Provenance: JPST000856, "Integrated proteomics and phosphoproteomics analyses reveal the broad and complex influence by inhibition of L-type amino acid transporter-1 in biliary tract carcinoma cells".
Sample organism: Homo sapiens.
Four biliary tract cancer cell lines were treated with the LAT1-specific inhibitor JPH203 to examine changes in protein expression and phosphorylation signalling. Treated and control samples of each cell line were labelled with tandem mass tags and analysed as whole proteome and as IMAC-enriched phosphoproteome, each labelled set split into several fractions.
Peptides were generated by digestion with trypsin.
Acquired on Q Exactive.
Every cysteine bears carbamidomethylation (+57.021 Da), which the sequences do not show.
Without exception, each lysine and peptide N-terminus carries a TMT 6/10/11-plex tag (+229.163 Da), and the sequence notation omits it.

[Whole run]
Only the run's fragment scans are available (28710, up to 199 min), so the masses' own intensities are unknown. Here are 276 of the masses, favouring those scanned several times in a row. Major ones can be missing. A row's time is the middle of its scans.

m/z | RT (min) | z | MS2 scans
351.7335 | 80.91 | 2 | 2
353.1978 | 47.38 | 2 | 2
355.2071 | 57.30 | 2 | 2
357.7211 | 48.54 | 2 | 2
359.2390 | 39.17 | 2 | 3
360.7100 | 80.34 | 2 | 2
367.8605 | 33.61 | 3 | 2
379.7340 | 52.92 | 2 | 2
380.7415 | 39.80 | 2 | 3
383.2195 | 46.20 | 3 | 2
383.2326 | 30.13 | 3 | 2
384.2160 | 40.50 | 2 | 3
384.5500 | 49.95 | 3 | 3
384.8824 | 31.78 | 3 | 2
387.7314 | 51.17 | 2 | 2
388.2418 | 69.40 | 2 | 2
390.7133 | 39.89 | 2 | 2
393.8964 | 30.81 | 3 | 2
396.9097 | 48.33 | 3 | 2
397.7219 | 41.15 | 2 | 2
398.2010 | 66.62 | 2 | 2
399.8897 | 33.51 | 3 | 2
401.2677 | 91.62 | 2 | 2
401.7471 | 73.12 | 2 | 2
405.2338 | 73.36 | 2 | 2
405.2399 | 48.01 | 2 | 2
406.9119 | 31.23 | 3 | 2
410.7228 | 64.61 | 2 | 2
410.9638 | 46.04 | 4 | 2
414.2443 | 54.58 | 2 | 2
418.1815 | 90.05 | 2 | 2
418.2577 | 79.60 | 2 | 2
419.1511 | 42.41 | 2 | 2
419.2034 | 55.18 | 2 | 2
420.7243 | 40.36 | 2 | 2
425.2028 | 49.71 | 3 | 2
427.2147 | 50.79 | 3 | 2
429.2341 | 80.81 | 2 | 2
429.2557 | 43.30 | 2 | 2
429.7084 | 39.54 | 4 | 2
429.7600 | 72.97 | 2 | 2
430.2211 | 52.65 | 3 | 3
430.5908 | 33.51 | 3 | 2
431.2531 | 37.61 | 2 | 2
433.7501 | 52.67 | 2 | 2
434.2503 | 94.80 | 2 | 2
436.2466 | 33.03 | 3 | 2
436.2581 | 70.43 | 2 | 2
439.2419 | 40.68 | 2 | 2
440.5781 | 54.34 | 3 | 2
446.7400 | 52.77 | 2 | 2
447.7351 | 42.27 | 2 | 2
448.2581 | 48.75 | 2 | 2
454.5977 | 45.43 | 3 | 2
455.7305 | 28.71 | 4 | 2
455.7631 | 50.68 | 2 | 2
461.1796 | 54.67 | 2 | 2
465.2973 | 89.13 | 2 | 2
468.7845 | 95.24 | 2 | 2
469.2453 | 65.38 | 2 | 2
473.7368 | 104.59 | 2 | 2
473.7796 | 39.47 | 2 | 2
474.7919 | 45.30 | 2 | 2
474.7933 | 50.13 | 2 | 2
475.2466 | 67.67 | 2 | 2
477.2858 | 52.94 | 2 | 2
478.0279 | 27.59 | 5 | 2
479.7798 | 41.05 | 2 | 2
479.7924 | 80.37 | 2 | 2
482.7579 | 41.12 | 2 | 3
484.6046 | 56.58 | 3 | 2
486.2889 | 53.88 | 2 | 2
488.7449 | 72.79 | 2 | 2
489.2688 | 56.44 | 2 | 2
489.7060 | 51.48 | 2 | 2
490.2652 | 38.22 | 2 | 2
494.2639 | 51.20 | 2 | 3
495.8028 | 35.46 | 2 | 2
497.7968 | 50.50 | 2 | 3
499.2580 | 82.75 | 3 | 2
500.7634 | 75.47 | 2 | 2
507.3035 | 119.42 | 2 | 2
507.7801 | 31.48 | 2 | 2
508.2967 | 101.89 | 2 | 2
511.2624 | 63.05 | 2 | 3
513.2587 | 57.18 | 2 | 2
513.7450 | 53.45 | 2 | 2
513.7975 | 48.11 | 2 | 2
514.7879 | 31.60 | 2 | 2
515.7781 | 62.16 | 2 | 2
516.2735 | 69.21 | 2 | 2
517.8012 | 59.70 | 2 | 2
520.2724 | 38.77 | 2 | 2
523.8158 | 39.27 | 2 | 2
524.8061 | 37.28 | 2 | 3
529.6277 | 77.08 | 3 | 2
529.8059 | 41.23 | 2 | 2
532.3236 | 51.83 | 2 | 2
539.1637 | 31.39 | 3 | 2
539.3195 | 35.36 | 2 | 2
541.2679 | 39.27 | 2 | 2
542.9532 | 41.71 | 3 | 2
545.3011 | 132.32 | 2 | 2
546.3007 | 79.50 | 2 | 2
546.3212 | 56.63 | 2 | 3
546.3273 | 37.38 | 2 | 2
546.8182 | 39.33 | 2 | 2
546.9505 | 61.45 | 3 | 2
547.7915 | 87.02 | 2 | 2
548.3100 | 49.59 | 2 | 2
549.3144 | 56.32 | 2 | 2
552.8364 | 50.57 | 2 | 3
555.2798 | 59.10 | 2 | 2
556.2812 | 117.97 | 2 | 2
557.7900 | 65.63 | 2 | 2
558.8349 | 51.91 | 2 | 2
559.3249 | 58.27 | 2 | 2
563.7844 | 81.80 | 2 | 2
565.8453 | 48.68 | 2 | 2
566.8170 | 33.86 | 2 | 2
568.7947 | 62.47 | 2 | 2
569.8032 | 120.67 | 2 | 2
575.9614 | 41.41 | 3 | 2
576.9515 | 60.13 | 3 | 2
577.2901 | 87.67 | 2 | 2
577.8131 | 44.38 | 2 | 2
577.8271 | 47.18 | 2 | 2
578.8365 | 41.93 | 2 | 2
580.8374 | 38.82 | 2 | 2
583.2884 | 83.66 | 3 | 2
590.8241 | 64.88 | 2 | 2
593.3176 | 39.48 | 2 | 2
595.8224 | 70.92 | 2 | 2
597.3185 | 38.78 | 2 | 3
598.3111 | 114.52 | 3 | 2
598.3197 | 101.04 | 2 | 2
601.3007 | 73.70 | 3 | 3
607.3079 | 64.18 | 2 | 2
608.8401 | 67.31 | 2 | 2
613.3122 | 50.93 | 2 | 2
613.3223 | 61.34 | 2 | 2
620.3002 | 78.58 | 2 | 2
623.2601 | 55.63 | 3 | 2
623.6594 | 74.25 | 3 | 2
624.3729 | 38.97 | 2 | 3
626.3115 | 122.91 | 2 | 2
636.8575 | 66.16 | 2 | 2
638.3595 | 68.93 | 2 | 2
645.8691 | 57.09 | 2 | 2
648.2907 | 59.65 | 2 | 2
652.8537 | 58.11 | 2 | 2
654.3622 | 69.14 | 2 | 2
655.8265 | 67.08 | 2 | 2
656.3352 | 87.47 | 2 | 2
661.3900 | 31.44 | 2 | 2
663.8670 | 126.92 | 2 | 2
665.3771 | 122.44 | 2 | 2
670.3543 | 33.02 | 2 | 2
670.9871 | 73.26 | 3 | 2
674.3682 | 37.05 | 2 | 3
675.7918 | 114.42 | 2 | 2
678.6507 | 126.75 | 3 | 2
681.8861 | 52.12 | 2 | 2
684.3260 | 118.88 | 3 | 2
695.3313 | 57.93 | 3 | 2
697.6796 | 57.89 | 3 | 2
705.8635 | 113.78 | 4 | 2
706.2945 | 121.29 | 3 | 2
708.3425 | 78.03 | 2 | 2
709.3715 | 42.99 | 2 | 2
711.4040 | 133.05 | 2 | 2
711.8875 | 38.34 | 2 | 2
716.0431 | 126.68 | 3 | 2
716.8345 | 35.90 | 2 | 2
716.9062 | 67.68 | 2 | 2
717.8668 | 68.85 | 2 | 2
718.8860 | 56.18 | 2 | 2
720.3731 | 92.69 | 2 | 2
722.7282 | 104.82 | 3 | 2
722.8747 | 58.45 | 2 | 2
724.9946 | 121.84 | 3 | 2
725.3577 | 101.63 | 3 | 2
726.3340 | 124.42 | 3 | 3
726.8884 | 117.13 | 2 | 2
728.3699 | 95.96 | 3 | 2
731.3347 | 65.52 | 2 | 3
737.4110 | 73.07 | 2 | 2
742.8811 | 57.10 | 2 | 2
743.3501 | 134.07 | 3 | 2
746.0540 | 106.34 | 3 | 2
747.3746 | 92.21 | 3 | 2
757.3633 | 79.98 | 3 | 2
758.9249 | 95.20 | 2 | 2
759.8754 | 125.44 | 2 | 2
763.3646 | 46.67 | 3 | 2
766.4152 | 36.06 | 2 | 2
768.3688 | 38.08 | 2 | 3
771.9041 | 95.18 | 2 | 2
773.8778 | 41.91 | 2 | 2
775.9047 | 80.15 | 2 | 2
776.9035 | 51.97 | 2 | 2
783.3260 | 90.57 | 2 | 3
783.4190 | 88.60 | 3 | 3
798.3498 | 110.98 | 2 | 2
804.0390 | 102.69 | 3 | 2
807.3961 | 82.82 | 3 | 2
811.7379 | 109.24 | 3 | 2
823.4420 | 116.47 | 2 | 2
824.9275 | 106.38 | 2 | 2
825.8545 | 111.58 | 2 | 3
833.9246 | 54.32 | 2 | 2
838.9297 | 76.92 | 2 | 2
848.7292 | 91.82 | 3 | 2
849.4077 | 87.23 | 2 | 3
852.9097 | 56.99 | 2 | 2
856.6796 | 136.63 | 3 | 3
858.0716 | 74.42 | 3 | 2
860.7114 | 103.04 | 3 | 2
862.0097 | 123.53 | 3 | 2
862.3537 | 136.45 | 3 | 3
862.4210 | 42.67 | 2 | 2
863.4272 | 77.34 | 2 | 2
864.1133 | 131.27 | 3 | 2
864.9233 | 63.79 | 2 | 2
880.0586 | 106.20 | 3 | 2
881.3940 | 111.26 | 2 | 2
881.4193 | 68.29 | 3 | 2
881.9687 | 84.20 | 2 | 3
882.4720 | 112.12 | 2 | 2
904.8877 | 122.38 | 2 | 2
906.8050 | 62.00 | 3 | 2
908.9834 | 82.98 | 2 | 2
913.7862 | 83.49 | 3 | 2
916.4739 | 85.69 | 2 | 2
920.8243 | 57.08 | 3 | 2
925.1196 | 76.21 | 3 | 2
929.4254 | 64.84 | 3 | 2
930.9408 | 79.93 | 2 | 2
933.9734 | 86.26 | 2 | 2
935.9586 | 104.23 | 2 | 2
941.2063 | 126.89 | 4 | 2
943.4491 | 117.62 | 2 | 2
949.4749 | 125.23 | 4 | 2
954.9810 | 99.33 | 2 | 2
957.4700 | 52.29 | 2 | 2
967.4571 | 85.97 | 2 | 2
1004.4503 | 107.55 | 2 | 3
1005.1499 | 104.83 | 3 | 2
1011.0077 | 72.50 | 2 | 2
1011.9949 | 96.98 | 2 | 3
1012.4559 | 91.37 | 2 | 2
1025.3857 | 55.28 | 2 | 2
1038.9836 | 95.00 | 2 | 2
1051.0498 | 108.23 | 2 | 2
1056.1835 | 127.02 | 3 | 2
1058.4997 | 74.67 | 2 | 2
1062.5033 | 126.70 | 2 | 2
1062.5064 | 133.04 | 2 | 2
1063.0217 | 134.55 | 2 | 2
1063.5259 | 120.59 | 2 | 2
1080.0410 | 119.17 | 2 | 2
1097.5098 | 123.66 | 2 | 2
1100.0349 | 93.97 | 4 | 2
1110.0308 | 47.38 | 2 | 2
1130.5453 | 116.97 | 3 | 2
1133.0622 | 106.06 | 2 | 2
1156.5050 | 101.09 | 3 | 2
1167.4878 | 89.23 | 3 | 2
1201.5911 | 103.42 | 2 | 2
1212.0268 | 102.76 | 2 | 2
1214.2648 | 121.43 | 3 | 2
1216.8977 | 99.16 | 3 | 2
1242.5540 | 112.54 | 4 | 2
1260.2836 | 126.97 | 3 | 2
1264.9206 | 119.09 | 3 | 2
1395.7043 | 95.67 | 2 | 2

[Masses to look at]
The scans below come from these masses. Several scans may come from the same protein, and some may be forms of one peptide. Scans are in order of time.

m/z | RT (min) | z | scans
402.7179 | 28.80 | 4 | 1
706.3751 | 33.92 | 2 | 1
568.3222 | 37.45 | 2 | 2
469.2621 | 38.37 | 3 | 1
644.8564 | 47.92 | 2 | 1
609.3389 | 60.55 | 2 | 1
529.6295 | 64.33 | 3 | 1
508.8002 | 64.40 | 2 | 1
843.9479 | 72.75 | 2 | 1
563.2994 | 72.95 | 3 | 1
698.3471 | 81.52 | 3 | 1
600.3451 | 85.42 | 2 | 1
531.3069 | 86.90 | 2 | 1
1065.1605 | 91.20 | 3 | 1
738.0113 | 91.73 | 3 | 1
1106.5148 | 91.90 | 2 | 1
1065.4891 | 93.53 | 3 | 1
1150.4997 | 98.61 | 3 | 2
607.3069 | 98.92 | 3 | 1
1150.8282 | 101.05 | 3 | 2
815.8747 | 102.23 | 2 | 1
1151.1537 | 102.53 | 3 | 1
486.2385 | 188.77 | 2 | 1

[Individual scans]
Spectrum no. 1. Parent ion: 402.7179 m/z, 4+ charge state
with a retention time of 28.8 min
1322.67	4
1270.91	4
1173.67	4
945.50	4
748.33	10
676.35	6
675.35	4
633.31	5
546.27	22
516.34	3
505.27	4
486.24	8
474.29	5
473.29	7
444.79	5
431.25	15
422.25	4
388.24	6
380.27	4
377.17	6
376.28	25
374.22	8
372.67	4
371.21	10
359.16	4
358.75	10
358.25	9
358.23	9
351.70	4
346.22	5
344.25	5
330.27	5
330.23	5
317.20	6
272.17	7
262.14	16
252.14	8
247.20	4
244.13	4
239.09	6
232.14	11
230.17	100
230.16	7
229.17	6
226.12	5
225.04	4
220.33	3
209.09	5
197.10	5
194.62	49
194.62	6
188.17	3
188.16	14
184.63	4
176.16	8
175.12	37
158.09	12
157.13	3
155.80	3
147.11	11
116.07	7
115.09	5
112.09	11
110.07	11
Possible sequences:
- SGGDSN[Deamidated]KN[Deamidated]GRR (0.98)
Peak labels: 112.09 (imm. R-17), 158.09 (y1-17), 175.12 (y1), 194.62 (y3^2), 230.17 (tag ion), 252.14 (y4^2), 317.20 (b1), 371.21 (y3-17), 374.22 (b2), 388.24 (y3), 422.25 (y5-17^2), 431.25 (b3), 486.24 (y4-17), 546.27 (b4), 633.31 (b5), 675.35 (int DSN[Deamidated]K), 748.33 (b6)

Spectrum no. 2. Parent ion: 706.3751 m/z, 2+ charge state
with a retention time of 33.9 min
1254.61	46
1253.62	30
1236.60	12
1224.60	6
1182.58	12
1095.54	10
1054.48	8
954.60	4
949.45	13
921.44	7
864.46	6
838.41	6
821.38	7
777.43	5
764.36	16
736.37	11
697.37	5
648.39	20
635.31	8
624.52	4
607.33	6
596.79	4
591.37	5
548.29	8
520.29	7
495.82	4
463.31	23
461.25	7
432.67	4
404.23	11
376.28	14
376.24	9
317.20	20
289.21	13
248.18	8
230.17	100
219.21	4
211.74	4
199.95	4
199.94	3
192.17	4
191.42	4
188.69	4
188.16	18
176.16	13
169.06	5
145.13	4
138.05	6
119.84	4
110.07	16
Possible sequences:
- SSGSSEGQSK (0.99)
Peak labels: 230.17 (tag ion), 289.21 (a1), 317.20 (b1), 376.24 (a2), 376.28 (y1), 404.23 (b2), 461.25 (b3), 463.31 (y2), 520.29 (a4), 548.29 (b4), 591.37 (y3), 607.33 (a5), 635.31 (b5), 648.39 (y4), 697.37 (precursor-18^2), 736.37 (a6), 764.36 (b6), 777.43 (y5), 821.38 (b7), 864.46 (y6), 921.44 (a8), 949.45 (b8), 1095.54 (y9)

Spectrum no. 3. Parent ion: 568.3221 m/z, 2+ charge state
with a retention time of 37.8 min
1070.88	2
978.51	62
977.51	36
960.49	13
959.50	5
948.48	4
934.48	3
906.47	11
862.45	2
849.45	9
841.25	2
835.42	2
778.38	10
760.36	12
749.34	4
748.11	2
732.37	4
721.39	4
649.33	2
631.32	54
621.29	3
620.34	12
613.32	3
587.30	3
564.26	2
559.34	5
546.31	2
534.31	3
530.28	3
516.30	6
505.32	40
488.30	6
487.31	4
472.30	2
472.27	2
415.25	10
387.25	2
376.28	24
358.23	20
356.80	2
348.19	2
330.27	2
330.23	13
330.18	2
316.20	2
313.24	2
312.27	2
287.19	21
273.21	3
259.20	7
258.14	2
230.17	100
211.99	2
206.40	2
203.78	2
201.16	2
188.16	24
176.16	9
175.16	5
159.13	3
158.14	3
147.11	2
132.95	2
Possible sequences:
- GAGTDEK (0.99)
Peak labels: 230.17 (tag ion), 259.20 (a1), 287.19 (b1), 330.23 (a2), 358.23 (b2), 376.28 (y1), 387.25 (a3), 415.25 (b3), 487.31 (y2-18), 488.30 (a4), 505.32 (y2), 516.30 (b4), 613.32 (b5-18), 620.34 (y3), 631.32 (b5), 721.39 (y4), 732.37 (a6), 760.36 (b6), 849.45 (y6)

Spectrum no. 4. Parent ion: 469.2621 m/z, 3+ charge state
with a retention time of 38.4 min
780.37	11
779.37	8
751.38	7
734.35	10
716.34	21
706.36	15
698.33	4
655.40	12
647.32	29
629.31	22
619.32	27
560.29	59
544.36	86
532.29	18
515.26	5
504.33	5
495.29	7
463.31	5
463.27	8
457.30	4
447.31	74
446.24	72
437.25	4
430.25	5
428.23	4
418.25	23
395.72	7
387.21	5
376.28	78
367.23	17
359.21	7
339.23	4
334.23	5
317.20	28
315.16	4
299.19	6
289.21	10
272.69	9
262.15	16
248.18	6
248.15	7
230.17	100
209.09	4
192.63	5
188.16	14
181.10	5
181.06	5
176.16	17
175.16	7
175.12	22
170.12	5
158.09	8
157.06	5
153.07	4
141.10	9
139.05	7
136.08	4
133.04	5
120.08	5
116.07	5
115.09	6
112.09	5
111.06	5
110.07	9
Possible sequences:
- SENSSQPAK (0.99)
Peak labels: 230.17 (tag ion), 272.69 (y3^2), 289.21 (a1), 317.20 (b1), 376.28 (y1), 418.25 (a2), 428.23 (b2-18), 446.24 (b2), 447.31 (y2), 532.29 (a3), 544.36 (y3), 560.29 (b3), 619.32 (a4), 629.31 (b4-18), 647.32 (b4), 655.40 (y4-17), 706.36 (a5), 716.34 (b5-18), 734.35 (b5)

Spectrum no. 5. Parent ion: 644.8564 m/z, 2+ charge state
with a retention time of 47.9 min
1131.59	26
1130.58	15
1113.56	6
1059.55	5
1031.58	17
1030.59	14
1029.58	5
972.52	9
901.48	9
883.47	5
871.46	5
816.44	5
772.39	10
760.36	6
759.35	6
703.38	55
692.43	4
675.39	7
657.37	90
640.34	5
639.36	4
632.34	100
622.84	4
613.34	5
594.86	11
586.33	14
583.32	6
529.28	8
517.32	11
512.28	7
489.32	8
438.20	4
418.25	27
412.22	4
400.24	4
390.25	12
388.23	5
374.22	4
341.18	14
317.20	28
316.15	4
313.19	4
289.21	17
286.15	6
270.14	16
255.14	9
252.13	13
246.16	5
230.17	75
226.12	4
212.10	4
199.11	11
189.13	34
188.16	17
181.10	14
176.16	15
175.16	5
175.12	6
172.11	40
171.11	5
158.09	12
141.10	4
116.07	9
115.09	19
Possible sequences:
- STVDAPTAAGR[Methyl] (0.85)
Peak labels: 171.11 (int PT-28), 172.11 (y1-17), 181.10 (int PT-18), 189.13 (y1), 199.11 (int PT), 230.17 (tag ion), 246.16 (y2), 252.13 (int APT-18), 270.14 (int APT), 289.21 (a1), 316.15 (int TVD), 317.20 (b1), 341.18 (int APTA), 388.23 (y4), 390.25 (a2), 400.24 (b2-18), 418.25 (b2), 489.32 (a3), 517.32 (b3), 586.33 (y6), 632.34 (b4), 639.36 (y7-18), 640.34 (y7-17), 657.37 (y7), 675.39 (a5), 703.38 (b5), 772.39 (y8), 871.46 (y9), 883.47 (b7-18), 901.48 (b7), 972.52 (b8)

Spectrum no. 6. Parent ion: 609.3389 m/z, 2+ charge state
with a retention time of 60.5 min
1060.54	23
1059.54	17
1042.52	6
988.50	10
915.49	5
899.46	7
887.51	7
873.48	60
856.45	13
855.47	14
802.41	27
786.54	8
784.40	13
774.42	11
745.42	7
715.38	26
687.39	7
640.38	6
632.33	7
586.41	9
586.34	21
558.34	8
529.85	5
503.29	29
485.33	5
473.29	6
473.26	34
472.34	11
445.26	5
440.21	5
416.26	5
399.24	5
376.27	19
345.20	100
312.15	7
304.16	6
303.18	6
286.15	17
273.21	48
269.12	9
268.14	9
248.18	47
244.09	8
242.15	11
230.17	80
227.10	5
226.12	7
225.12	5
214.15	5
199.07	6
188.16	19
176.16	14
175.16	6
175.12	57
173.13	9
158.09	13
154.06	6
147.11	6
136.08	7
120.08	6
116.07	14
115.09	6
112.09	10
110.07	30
Possible sequences:
- N[Deamidated]QLESLQR (0.99)
Peak labels: 112.09 (imm. R-17), 158.09 (y1-17), 175.12 (y1), 214.15 (int QL-28), 230.17 (tag ion), 242.15 (int QL), 286.15 (y2-17), 303.18 (y2), 345.20 (b1), 399.24 (y3-17), 416.26 (y3), 445.26 (a2), 473.26 (b2), 503.29 (y4), 558.34 (a3), 586.34 (b3), 632.33 (y5), 687.39 (a4), 715.38 (b4), 745.42 (y6), 774.42 (a5), 784.40 (b5-18), 802.41 (b5), 855.47 (y7-18), 856.45 (y7-17), 873.48 (y7), 887.51 (a6), 915.49 (b6)

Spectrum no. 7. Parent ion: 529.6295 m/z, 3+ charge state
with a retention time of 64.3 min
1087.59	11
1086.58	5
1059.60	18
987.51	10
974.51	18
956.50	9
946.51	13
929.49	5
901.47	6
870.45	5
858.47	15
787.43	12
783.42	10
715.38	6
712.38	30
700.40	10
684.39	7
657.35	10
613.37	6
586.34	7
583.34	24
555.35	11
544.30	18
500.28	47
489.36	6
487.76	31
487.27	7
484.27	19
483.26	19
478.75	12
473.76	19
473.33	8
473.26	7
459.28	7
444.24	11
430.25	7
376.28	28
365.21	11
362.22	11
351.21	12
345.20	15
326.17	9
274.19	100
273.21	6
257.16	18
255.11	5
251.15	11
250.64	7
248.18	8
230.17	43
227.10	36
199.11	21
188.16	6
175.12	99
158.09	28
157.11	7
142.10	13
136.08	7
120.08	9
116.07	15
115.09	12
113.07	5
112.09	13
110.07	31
Possible sequences:
- DRVEASSLPEVR (0.99)
Peak labels: 112.09 (imm. R-17), 157.11 (y1-18), 158.09 (y1-17), 175.12 (y1), 199.11 (int PE-28), 227.10 (int PE), 230.17 (tag ion), 250.64 (y4^2), 251.15 (b2^2), 257.16 (y2-17), 274.19 (y2), 326.17 (int PEV), 345.20 (b1), 365.21 (b4^2), 444.24 (b6^2), 478.75 (b7-18^2), 483.26 (y4-17), 484.27 (b2-17), 487.76 (b7^2), 500.28 (y4), 544.30 (b8^2), 583.34 (b3-17), 613.37 (y5), 657.35 (b10^2), 700.40 (y6), 712.38 (b4-17), 783.42 (b5-17), 787.43 (y7), 858.47 (y8), 870.45 (b6-17), 946.51 (a7), 956.50 (b7-18), 974.51 (b7), 987.51 (y9), 1059.60 (a8), 1086.58 (y10), 1087.59 (b8)

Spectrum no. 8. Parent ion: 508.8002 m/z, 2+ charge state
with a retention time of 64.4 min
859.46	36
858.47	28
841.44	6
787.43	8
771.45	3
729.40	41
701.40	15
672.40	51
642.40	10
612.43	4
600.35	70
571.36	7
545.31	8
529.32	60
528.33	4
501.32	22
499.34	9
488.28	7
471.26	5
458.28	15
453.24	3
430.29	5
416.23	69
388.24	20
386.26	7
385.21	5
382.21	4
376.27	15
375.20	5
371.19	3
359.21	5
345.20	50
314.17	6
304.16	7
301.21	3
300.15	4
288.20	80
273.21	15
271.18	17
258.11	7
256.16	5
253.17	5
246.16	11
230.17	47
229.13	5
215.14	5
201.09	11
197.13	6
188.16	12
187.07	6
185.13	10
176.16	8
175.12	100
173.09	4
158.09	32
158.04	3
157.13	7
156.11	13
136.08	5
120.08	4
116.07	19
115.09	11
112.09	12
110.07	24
Possible sequences:
- DAIAEIR (0.95)
Peak labels: 112.09 (imm. R-17), 157.13 (int AI-28), 158.09 (y1-17), 173.09 (int AE-28), 175.12 (y1), 185.13 (int AI), 201.09 (int AE), 230.17 (tag ion), 256.16 (int AIA), 271.18 (y2-17), 288.20 (y2), 314.17 (int IAE), 345.20 (b1), 385.21 (int AIAE), 388.24 (a2), 416.23 (b2), 471.26 (y4-17), 488.28 (y4), 501.32 (a3), 529.32 (b3), 600.35 (b4), 672.40 (y6), 701.40 (a5), 729.40 (b5)

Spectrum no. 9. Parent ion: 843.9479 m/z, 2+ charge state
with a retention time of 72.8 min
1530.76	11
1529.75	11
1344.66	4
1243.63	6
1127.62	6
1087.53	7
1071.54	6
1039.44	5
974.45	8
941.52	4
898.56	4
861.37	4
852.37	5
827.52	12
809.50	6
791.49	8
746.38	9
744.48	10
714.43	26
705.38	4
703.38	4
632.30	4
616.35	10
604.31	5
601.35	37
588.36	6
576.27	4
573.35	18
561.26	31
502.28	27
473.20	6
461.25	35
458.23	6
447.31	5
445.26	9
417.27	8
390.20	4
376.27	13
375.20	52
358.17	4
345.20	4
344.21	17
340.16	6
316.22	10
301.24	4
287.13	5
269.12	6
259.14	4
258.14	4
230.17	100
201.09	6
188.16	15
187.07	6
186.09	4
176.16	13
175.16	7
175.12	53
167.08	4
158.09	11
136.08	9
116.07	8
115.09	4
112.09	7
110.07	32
Possible sequences:
- NTGVILANDANAER (0.90)
Peak labels: 112.09 (imm. R-17), 158.09 (y1-17), 175.12 (y1), 230.17 (tag ion), 258.14 (int TGV), 287.13 (y2-17), 316.22 (a1), 344.21 (b1), 358.17 (y3-17), 375.20 (y3), 417.27 (a2), 445.26 (b2), 502.28 (b3), 573.35 (a4), 601.35 (b4), 714.43 (b5), 809.50 (b6-18), 827.52 (b6), 898.56 (b7), 1127.62 (b9)

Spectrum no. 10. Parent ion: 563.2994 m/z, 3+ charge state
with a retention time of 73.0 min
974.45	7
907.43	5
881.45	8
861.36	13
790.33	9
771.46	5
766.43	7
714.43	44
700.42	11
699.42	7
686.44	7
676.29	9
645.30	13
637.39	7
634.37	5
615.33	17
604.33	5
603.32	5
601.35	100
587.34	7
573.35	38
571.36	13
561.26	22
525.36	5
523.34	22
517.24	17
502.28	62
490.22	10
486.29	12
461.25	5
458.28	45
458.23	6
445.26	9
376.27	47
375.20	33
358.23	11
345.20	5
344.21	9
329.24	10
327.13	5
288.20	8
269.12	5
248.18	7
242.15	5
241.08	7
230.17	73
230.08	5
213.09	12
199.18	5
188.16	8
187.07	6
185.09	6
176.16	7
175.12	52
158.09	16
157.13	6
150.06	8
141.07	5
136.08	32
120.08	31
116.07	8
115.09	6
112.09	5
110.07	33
Compared with scan 9, the neutral mass is about 1.00 Da heavier. Shared peaks include that scan's b1, b2, b3, b4, b5, y1 and y3.
Possible sequences:
- NTGVILANDAN[Deamidated]AER (0.99)
Peak labels: 112.09 (imm. R-17), 158.09 (y1-17), 175.12 (y1), 230.17 (tag ion), 344.21 (b1), 375.20 (y3), 445.26 (b2), 490.22 (y4), 502.28 (b3), 561.26 (y5), 573.35 (a4), 601.35 (b4), 676.29 (y6), 686.44 (a5), 714.43 (b5), 790.33 (y7), 861.36 (y8), 974.45 (y9)

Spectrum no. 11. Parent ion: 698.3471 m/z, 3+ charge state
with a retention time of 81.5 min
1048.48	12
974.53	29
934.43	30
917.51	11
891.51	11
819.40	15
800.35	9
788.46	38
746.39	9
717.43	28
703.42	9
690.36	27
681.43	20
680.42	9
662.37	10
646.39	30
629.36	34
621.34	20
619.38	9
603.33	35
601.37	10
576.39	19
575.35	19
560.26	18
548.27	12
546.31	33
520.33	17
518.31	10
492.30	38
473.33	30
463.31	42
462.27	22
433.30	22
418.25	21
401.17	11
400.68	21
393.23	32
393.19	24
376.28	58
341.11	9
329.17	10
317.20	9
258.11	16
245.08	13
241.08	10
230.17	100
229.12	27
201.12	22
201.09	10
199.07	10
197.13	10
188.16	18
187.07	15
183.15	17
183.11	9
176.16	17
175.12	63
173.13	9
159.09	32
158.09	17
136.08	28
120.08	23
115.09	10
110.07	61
Possible sequences:
- STQGSEDNAGEAAALSSLR (0.99)
Peak labels: 158.09 (y1-17), 175.12 (y1), 230.17 (tag ion), 258.11 (int AGE), 317.20 (b1), 418.25 (b2), 462.27 (y4), 518.31 (a3), 546.31 (b3), 575.35 (y5), 603.33 (b4), 629.36 (y6-17), 646.39 (y6), 662.37 (a5), 690.36 (b5), 717.43 (y7), 788.46 (y8), 819.40 (b6), 917.51 (y9), 934.43 (b7), 974.53 (y10), 1048.48 (b8)

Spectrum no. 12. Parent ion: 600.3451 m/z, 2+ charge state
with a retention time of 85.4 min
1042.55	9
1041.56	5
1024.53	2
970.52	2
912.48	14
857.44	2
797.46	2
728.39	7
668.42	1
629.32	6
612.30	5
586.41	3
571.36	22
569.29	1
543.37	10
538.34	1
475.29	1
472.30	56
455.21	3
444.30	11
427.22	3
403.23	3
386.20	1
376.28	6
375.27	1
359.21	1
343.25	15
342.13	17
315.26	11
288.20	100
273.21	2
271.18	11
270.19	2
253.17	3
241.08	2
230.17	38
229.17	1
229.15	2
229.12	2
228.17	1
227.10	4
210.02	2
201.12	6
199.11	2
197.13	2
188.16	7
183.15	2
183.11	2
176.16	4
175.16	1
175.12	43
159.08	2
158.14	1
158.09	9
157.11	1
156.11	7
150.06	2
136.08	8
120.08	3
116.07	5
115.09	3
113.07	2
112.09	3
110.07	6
Possible sequences:
- LEVPEDIR (0.99)
Peak labels: 112.09 (imm. R-17), 157.11 (y1-18), 158.09 (y1-17), 175.12 (y1), 197.13 (int VP), 199.11 (int PE-28), 201.12 (int EV-28), 227.10 (int PE), 229.12 (int EV), 230.17 (tag ion), 270.19 (y2-18), 271.18 (y2-17), 288.20 (y2), 315.26 (a1), 342.13 (int PED), 343.25 (b1), 386.20 (y3-17), 403.23 (y3), 444.30 (a2), 455.21 (int EVPE), 472.30 (b2), 543.37 (a3), 571.36 (b3), 612.30 (y5-17), 629.32 (y5), 668.42 (b4), 728.39 (y6), 797.46 (b5), 857.44 (y7), 912.48 (b6)

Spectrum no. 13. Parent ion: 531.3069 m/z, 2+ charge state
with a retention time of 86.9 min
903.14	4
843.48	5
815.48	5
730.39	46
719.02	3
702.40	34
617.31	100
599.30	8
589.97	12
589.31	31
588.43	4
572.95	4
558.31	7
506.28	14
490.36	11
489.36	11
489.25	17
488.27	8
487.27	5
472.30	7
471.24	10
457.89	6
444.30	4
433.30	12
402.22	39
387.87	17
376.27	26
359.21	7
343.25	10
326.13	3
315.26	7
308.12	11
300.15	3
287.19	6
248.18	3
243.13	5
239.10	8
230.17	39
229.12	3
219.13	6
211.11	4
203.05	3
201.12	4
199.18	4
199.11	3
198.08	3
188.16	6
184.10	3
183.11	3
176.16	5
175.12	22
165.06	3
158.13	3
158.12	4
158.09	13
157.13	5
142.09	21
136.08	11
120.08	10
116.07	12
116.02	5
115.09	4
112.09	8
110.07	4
Possible sequences:
- GN[Deamidated]SQLLLS (0.99)
Peak labels: 201.12 (y2-18), 219.13 (y2), 230.17 (tag ion), 287.19 (b1), 402.22 (b2), 471.24 (b3-18), 489.25 (b3), 589.31 (a4), 599.30 (b4-18), 617.31 (b4), 702.40 (a5), 730.39 (b5), 815.48 (a6), 843.48 (b6)

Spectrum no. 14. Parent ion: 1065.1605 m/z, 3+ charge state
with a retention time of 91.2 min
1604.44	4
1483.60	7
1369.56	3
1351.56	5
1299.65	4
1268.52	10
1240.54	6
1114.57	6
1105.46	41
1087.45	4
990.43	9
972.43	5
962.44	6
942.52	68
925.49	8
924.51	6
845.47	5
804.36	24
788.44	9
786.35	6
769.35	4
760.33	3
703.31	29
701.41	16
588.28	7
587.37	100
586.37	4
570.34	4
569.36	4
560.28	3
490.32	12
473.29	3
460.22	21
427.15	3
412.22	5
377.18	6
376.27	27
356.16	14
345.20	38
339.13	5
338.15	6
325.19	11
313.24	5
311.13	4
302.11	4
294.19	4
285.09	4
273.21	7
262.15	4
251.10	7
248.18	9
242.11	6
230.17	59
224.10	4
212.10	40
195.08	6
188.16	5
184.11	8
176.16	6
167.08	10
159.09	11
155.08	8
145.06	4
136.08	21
Possible sequences:
- N[Deamidated]DQDTWDYTNPNLSGQGDPGSNPNK (0.99)
Peak labels: 136.08 (imm. Y), 145.06 (int SG), 155.08 (int PG), 159.09 (imm. W), 184.11 (int NP-28), 212.10 (int NP), 224.10 (int PGS-18), 230.17 (tag ion), 242.11 (int PGS), 294.19 (y3^2), 302.11 (int WD), 325.19 (int PNL), 345.20 (b1), 356.16 (int PGSN), 376.27 (y1), 412.22 (int PNLS), 460.22 (b2), 473.29 (y2-17), 490.32 (y2), 560.28 (a3), 569.36 (y3-18), 570.34 (y3-17), 587.37 (y3), 588.28 (b3), 701.41 (y4), 703.31 (b4), 786.35 (b5-18), 788.44 (y5), 804.36 (b5), 845.47 (y6), 924.51 (y7-18), 925.49 (y7-17), 942.52 (y7), 962.44 (a6), 972.43 (b6-18), 990.43 (b6), 1087.45 (b7-18), 1105.46 (b7), 1114.57 (y9), 1240.54 (a8), 1268.52 (b8), 1299.65 (y11), 1351.56 (b9-18), 1369.56 (b9), 1483.60 (b10)

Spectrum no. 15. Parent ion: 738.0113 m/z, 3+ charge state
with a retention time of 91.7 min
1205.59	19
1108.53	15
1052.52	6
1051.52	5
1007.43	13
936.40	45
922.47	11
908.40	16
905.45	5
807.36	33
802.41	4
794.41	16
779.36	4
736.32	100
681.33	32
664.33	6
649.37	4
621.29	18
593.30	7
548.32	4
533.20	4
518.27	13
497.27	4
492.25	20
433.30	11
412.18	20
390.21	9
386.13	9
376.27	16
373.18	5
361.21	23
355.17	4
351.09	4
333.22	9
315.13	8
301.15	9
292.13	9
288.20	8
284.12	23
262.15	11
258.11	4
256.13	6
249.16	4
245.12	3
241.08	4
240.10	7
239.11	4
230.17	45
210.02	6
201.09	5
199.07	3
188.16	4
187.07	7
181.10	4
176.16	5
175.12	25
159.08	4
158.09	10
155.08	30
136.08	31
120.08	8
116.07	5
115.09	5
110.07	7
Possible sequences:
- MMEDAEAPGEQLYQQSR (0.99)
Peak labels: 136.08 (imm. Y), 155.08 (int PG), 158.09 (y1-17), 159.08 (int DA-28), 175.12 (y1), 187.07 (int DA), 201.09 (int AE), 230.17 (tag ion), 240.10 (int EQ-18), 245.12 (y2-17), 258.11 (int EQ), 262.15 (y2), 284.12 (int PGE), 292.13 (int YQ), 315.13 (int GEQ), 333.22 (a1), 361.21 (b1), 373.18 (y3-17), 390.21 (y3), 412.18 (int PGEQ), 492.25 (b2), 518.27 (y4), 593.30 (a3), 621.29 (b3), 681.33 (y5), 736.32 (b4), 779.36 (a5), 794.41 (y6), 807.36 (b5), 905.45 (y7-17), 908.40 (a6), 922.47 (y7), 936.40 (b6), 1007.43 (b7), 1051.52 (y8), 1052.52 (y8 iso1), 1108.53 (y9), 1205.59 (y10)

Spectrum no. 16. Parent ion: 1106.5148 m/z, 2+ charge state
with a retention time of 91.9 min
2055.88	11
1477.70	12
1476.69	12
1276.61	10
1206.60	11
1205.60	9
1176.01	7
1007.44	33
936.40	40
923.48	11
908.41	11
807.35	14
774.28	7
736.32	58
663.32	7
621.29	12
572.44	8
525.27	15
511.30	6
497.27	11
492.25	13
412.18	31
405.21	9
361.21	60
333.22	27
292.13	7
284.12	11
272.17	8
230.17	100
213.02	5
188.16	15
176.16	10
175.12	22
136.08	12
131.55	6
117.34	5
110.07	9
The same neutral mass as scan 15, at another charge and at about the same time. The peaks in common include that scan's b2, b3, b4, b5, b6, b7, y1 and y10.
Possible sequences:
- MMEDAEAPGEQLYQQSR (0.99)
Peak labels: 136.08 (imm. Y), 175.12 (y1), 230.17 (tag ion), 284.12 (int PGE), 292.13 (int YQ), 333.22 (a1), 361.21 (b1), 405.21 (int QLY), 412.18 (int PGEQ), 492.25 (b2), 525.27 (int PGEQL), 621.29 (b3), 663.32 (y5-18), 736.32 (b4), 807.35 (b5), 908.41 (a6), 936.40 (b6), 1007.44 (b7), 1205.60 (y10), 1206.60 (y10 iso1), 1276.61 (y11), 1476.69 (y13), 1477.70 (y13 iso1)

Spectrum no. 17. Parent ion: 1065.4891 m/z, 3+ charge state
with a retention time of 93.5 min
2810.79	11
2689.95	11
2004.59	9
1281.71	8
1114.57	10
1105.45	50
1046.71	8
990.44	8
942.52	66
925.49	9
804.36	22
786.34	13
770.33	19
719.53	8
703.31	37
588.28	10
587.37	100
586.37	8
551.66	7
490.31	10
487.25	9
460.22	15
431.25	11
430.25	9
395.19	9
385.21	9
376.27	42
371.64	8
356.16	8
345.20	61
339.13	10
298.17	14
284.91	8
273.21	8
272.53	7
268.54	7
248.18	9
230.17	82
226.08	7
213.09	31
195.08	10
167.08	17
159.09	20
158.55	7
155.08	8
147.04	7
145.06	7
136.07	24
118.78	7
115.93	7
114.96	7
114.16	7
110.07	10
Possible sequences:
- N[Deamidated]DQDTWDYTN[Deamidated]PNLSGQGDPGSNPNK (0.50)
- N[Deamidated]DQDTWDYTNPN[Deamidated]LSGQGDPGSNPNK (0.40)
- N[Deamidated]DQDTWDYTNPNLSGQ[Deamidated]GDPGSNPNK (0.05)
Too few site-determining ions to place the modification firmly.
Peak labels (best match): 136.07 (imm. Y), 145.06 (int SG), 155.08 (int PG), 159.09 (imm. W), 213.09 (int N[Deamidated]P), 230.17 (tag ion), 345.20 (b1), 356.16 (int PGSN), 376.27 (y1), 460.22 (b2), 490.31 (y2), 587.37 (y3), 588.28 (b3), 703.31 (b4), 786.34 (b5-18), 804.36 (b5), 925.49 (y7-17), 942.52 (y7), 990.44 (b6), 1105.45 (b7), 1114.57 (y9)

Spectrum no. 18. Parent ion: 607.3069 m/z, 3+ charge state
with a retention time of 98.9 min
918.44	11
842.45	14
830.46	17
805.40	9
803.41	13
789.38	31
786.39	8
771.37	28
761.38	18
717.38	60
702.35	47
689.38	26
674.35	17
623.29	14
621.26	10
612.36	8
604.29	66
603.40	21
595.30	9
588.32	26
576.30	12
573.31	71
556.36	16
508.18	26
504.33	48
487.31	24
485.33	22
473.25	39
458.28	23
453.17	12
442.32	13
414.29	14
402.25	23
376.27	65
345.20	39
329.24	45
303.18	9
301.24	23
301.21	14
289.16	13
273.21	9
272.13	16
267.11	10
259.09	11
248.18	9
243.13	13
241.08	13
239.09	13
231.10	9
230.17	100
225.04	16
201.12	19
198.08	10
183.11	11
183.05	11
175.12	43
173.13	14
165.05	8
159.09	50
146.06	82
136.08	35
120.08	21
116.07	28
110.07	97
Possible sequences:
- VEDESLDNTWLNR (0.99)
Peak labels: 159.09 (imm. W), 175.12 (y1), 230.17 (tag ion), 272.13 (y2-17), 289.16 (y2), 301.24 (a1), 329.24 (b1), 402.25 (y3), 458.28 (b2), 573.31 (b3), 588.32 (y4), 674.35 (a4), 702.35 (b4), 761.38 (a5), 771.37 (b5-18), 786.39 (y6-17), 789.38 (b5), 803.41 (y6), 918.44 (y7)

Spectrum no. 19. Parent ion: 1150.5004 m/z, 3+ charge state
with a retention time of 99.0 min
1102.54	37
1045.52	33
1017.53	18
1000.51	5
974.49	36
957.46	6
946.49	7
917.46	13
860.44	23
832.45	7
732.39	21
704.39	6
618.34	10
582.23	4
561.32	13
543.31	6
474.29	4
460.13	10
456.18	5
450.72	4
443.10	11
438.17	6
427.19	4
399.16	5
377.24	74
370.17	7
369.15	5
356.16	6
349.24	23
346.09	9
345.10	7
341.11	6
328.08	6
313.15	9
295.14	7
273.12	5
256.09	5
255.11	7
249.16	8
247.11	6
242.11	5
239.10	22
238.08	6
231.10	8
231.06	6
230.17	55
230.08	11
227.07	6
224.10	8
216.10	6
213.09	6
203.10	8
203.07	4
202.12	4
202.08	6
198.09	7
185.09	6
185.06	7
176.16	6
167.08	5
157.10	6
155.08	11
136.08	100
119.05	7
Possible sequences:
- FPSGNQGGAGPSQGSGGGTGGSVYTEDNDDDLYG (0.90)
Peak labels: 136.08 (imm. Y), 155.08 (int GP), 157.10 (int PS-28), 167.08 (int PS-18), 185.09 (int PS), 198.09 (int SQ-18), 202.08 (int GSG), 203.07 (int DD-28), 203.10 (int TE-28), 213.09 (int TE-18), 216.10 (int SQ), 224.10 (int PSG-18), 230.08 (int DN), 230.17 (tag ion), 231.06 (int DD), 231.10 (int TE), 239.10 (y2), 242.11 (int PSG), 255.11 (int SQG-18), 273.12 (int SQG), 295.14 (int PSQ-18), 313.15 (int PSQ), 345.10 (int DND), 346.09 (int DDD), 349.24 (a1), 356.16 (int PSGN), 370.17 (int GPSQ), 377.24 (b1), 460.13 (int DNDD), 474.29 (b2), 543.31 (b3-18), 561.32 (b3), 618.34 (b4), 704.39 (a5), 732.39 (b5), 832.45 (a6), 860.44 (b6), 917.46 (b7), 946.49 (a8), 957.46 (b8-17), 974.49 (b8), 1017.53 (a9), 1045.52 (b9), 1102.54 (b10)

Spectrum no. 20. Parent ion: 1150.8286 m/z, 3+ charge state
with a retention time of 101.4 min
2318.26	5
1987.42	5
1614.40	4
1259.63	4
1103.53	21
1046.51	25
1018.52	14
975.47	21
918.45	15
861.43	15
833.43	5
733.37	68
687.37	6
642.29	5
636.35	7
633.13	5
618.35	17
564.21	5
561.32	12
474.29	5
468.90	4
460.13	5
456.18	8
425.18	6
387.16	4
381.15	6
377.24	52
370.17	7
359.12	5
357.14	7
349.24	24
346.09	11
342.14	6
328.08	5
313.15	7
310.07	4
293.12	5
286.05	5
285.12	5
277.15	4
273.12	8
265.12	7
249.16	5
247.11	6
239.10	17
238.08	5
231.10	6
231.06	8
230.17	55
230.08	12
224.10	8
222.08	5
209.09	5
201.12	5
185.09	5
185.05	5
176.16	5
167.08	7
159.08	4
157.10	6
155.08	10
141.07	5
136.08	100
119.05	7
Compared with scan 19, the neutral mass is about 0.98 Da heavier. The peaks in common include that scan's b1, b2, b3, b4 and y2. Shifted by that mass: scan 19's b5 to 733.37, b6 to 861.43, b7 to 918.45, b8 to 975.47, b9 to 1046.51.
Possible sequences:
- FPSGN[Deamidated]QGGAGPSQGSGGGTGGSVYTEDNDDDLYG (0.90)
Peak labels: 136.08 (imm. Y), 141.07 (int GT-18), 155.08 (int GP), 157.10 (int PS-28), 159.08 (int GT), 167.08 (int PS-18), 185.09 (int PS), 230.08 (int DN), 230.17 (tag ion), 231.06 (int DD), 231.10 (int TE), 239.10 (y2), 247.11 (int YT-18), 249.16 (int LY-28), 265.12 (int YT), 273.12 (int SQG), 277.15 (int LY), 313.15 (int PSQ), 346.09 (int DDD), 349.24 (a1), 357.14 (int PSGN[Deamidated]), 359.12 (int EDN), 370.17 (int GPSQ), 377.24 (b1), 460.13 (int DNDD), 474.29 (b2), 561.32 (b3), 618.35 (b4), 733.37 (b5), 833.43 (a6), 861.43 (b6), 918.45 (b7), 975.47 (b8), 1018.52 (a9), 1046.51 (b9), 1103.53 (b10)

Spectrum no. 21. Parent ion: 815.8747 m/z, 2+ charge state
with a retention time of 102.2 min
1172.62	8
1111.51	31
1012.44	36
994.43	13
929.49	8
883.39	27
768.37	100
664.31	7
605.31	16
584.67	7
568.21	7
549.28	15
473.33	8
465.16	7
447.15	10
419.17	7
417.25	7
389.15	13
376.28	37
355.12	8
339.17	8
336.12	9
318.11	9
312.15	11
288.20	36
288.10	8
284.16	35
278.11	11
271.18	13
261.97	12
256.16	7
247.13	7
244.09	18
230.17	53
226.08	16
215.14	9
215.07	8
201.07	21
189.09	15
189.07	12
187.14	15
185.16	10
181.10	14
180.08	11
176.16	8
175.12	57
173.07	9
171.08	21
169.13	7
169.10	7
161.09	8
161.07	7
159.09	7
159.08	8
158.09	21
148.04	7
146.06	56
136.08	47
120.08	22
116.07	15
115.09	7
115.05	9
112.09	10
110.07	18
Possible sequences: no confident match

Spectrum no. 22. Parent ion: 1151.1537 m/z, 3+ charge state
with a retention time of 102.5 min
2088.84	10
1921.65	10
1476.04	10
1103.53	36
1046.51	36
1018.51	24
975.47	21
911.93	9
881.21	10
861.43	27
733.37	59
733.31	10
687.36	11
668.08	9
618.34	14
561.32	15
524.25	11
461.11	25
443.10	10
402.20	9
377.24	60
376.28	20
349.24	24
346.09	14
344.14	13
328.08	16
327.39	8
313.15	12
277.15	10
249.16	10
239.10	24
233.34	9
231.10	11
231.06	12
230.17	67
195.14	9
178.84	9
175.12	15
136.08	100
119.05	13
Against scan 20, the neutral mass is about 0.98 Da heavier. Shared peaks include scan 20's b3, b4, b5, b6, b8, b9, b10 and y2.
Possible sequences:
- FPSGN[Deamidated]QGGAGPSQGSGGGTGGSVYTEDN[Deamidated]DDDLYG (0.75)
- FPSGN[Deamidated]QGGAGPSQ[Deamidated]GSGGGTGGSVYTEDNDDDLYG (0.10)
Too few site-determining ions to place the modification firmly.
Peak labels (best match): 136.08 (imm. Y), 230.17 (tag ion), 231.06 (int DN[Deamidated]), 231.10 (int TE), 239.10 (y2), 249.16 (int LY-28), 277.15 (int LY), 313.15 (int PSQ), 344.14 (int DDL), 346.09 (int DN[Deamidated]D), 349.24 (a1), 377.24 (b1), 461.11 (int DN[Deamidated]DD), 561.32 (b3), 618.34 (b4), 733.37 (b5), 861.43 (b6), 975.47 (b8), 1018.51 (a9), 1046.51 (b9), 1103.53 (b10)

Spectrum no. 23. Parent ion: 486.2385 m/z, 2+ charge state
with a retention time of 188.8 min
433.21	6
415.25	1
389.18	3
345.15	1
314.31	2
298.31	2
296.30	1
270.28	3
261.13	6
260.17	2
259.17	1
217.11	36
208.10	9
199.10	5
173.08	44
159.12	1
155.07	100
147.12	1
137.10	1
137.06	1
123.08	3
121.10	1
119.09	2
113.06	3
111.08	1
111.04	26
Possible sequences: not identified

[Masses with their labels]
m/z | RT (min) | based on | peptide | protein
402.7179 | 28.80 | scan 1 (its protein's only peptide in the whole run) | SGGDSN[Deamidated]KN[Deamidated]GRR | TBC1D5 (rests on one peptide)
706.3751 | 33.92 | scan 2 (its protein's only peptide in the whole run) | SSGSSEGQSK | METTL8 (rests on one peptide)
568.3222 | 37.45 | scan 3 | GAGTDEK | ANXA6
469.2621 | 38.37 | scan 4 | SENSSQPAK | NOP2
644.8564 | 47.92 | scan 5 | STVDAPTAAGR[Methyl] | CCT7
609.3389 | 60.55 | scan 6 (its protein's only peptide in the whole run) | N[Deamidated]QLESLQR | SLC35A4 (rests on one peptide)
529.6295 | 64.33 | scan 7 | DRVEASSLPEVR | LARP7
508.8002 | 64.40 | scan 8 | DAIAEIR | STAG1 (or a close relative)
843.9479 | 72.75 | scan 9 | NTGVILANDANAER | NOP2
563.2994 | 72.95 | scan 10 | NTGVILANDAN[Deamidated]AER | NOP2
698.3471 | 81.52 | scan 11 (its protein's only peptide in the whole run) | STQGSEDNAGEAAALSSLR | CDAN1 (rests on one peptide)
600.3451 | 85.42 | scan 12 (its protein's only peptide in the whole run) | LEVPEDIR | ANAPC2 (rests on one peptide)
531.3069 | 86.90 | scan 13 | GN[Deamidated]SQLLLS | NOP2
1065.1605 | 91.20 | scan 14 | N[Deamidated]DQDTWDYTNPNLSGQGDPGSNPNK | HNRNPL
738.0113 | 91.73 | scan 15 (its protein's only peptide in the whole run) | MMEDAEAPGEQLYQQSR | C19orf25 (rests on one peptide)
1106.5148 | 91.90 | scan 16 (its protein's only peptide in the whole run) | MMEDAEAPGEQLYQQSR | C19orf25 (rests on one peptide)
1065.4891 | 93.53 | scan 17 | N[Deamidated]DQDTWDYTN[Deamidated]PNLSGQGDPGSNPNK (site uncertain) | HNRNPL
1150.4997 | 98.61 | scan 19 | FPSGNQGGAGPSQGSGGGTGGSVYTEDNDDDLYG | VCP
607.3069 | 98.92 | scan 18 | VEDESLDNTWLNR | STAG1
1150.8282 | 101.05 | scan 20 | FPSGN[Deamidated]QGGAGPSQGSGGGTGGSVYTEDNDDDLYG | VCP
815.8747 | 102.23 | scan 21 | not assigned | -
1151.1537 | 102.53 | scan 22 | FPSGN[Deamidated]QGGAGPSQGSGGGTGGSVYTEDN[Deamidated]DDDLYG (site uncertain) | VCP
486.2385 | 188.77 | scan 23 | not assigned | -

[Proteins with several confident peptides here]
- Scans 4, 9, 10 and 13: 3 peptides of 28S rRNA (cytosine(4447)-C(5))-methyltransferase (NOP2, P46087). These scans cover residues 408-421, 616-624 and 805-812 of its 812 residues.
- Scans 8 and 18: 2 peptides of Cohesin subunit SA-1 (STAG1, Q8WVM7). These scans cover residues 302-308 and 1089-1101 of its 1258 residues. 1 of the peptides could also come from a close relative.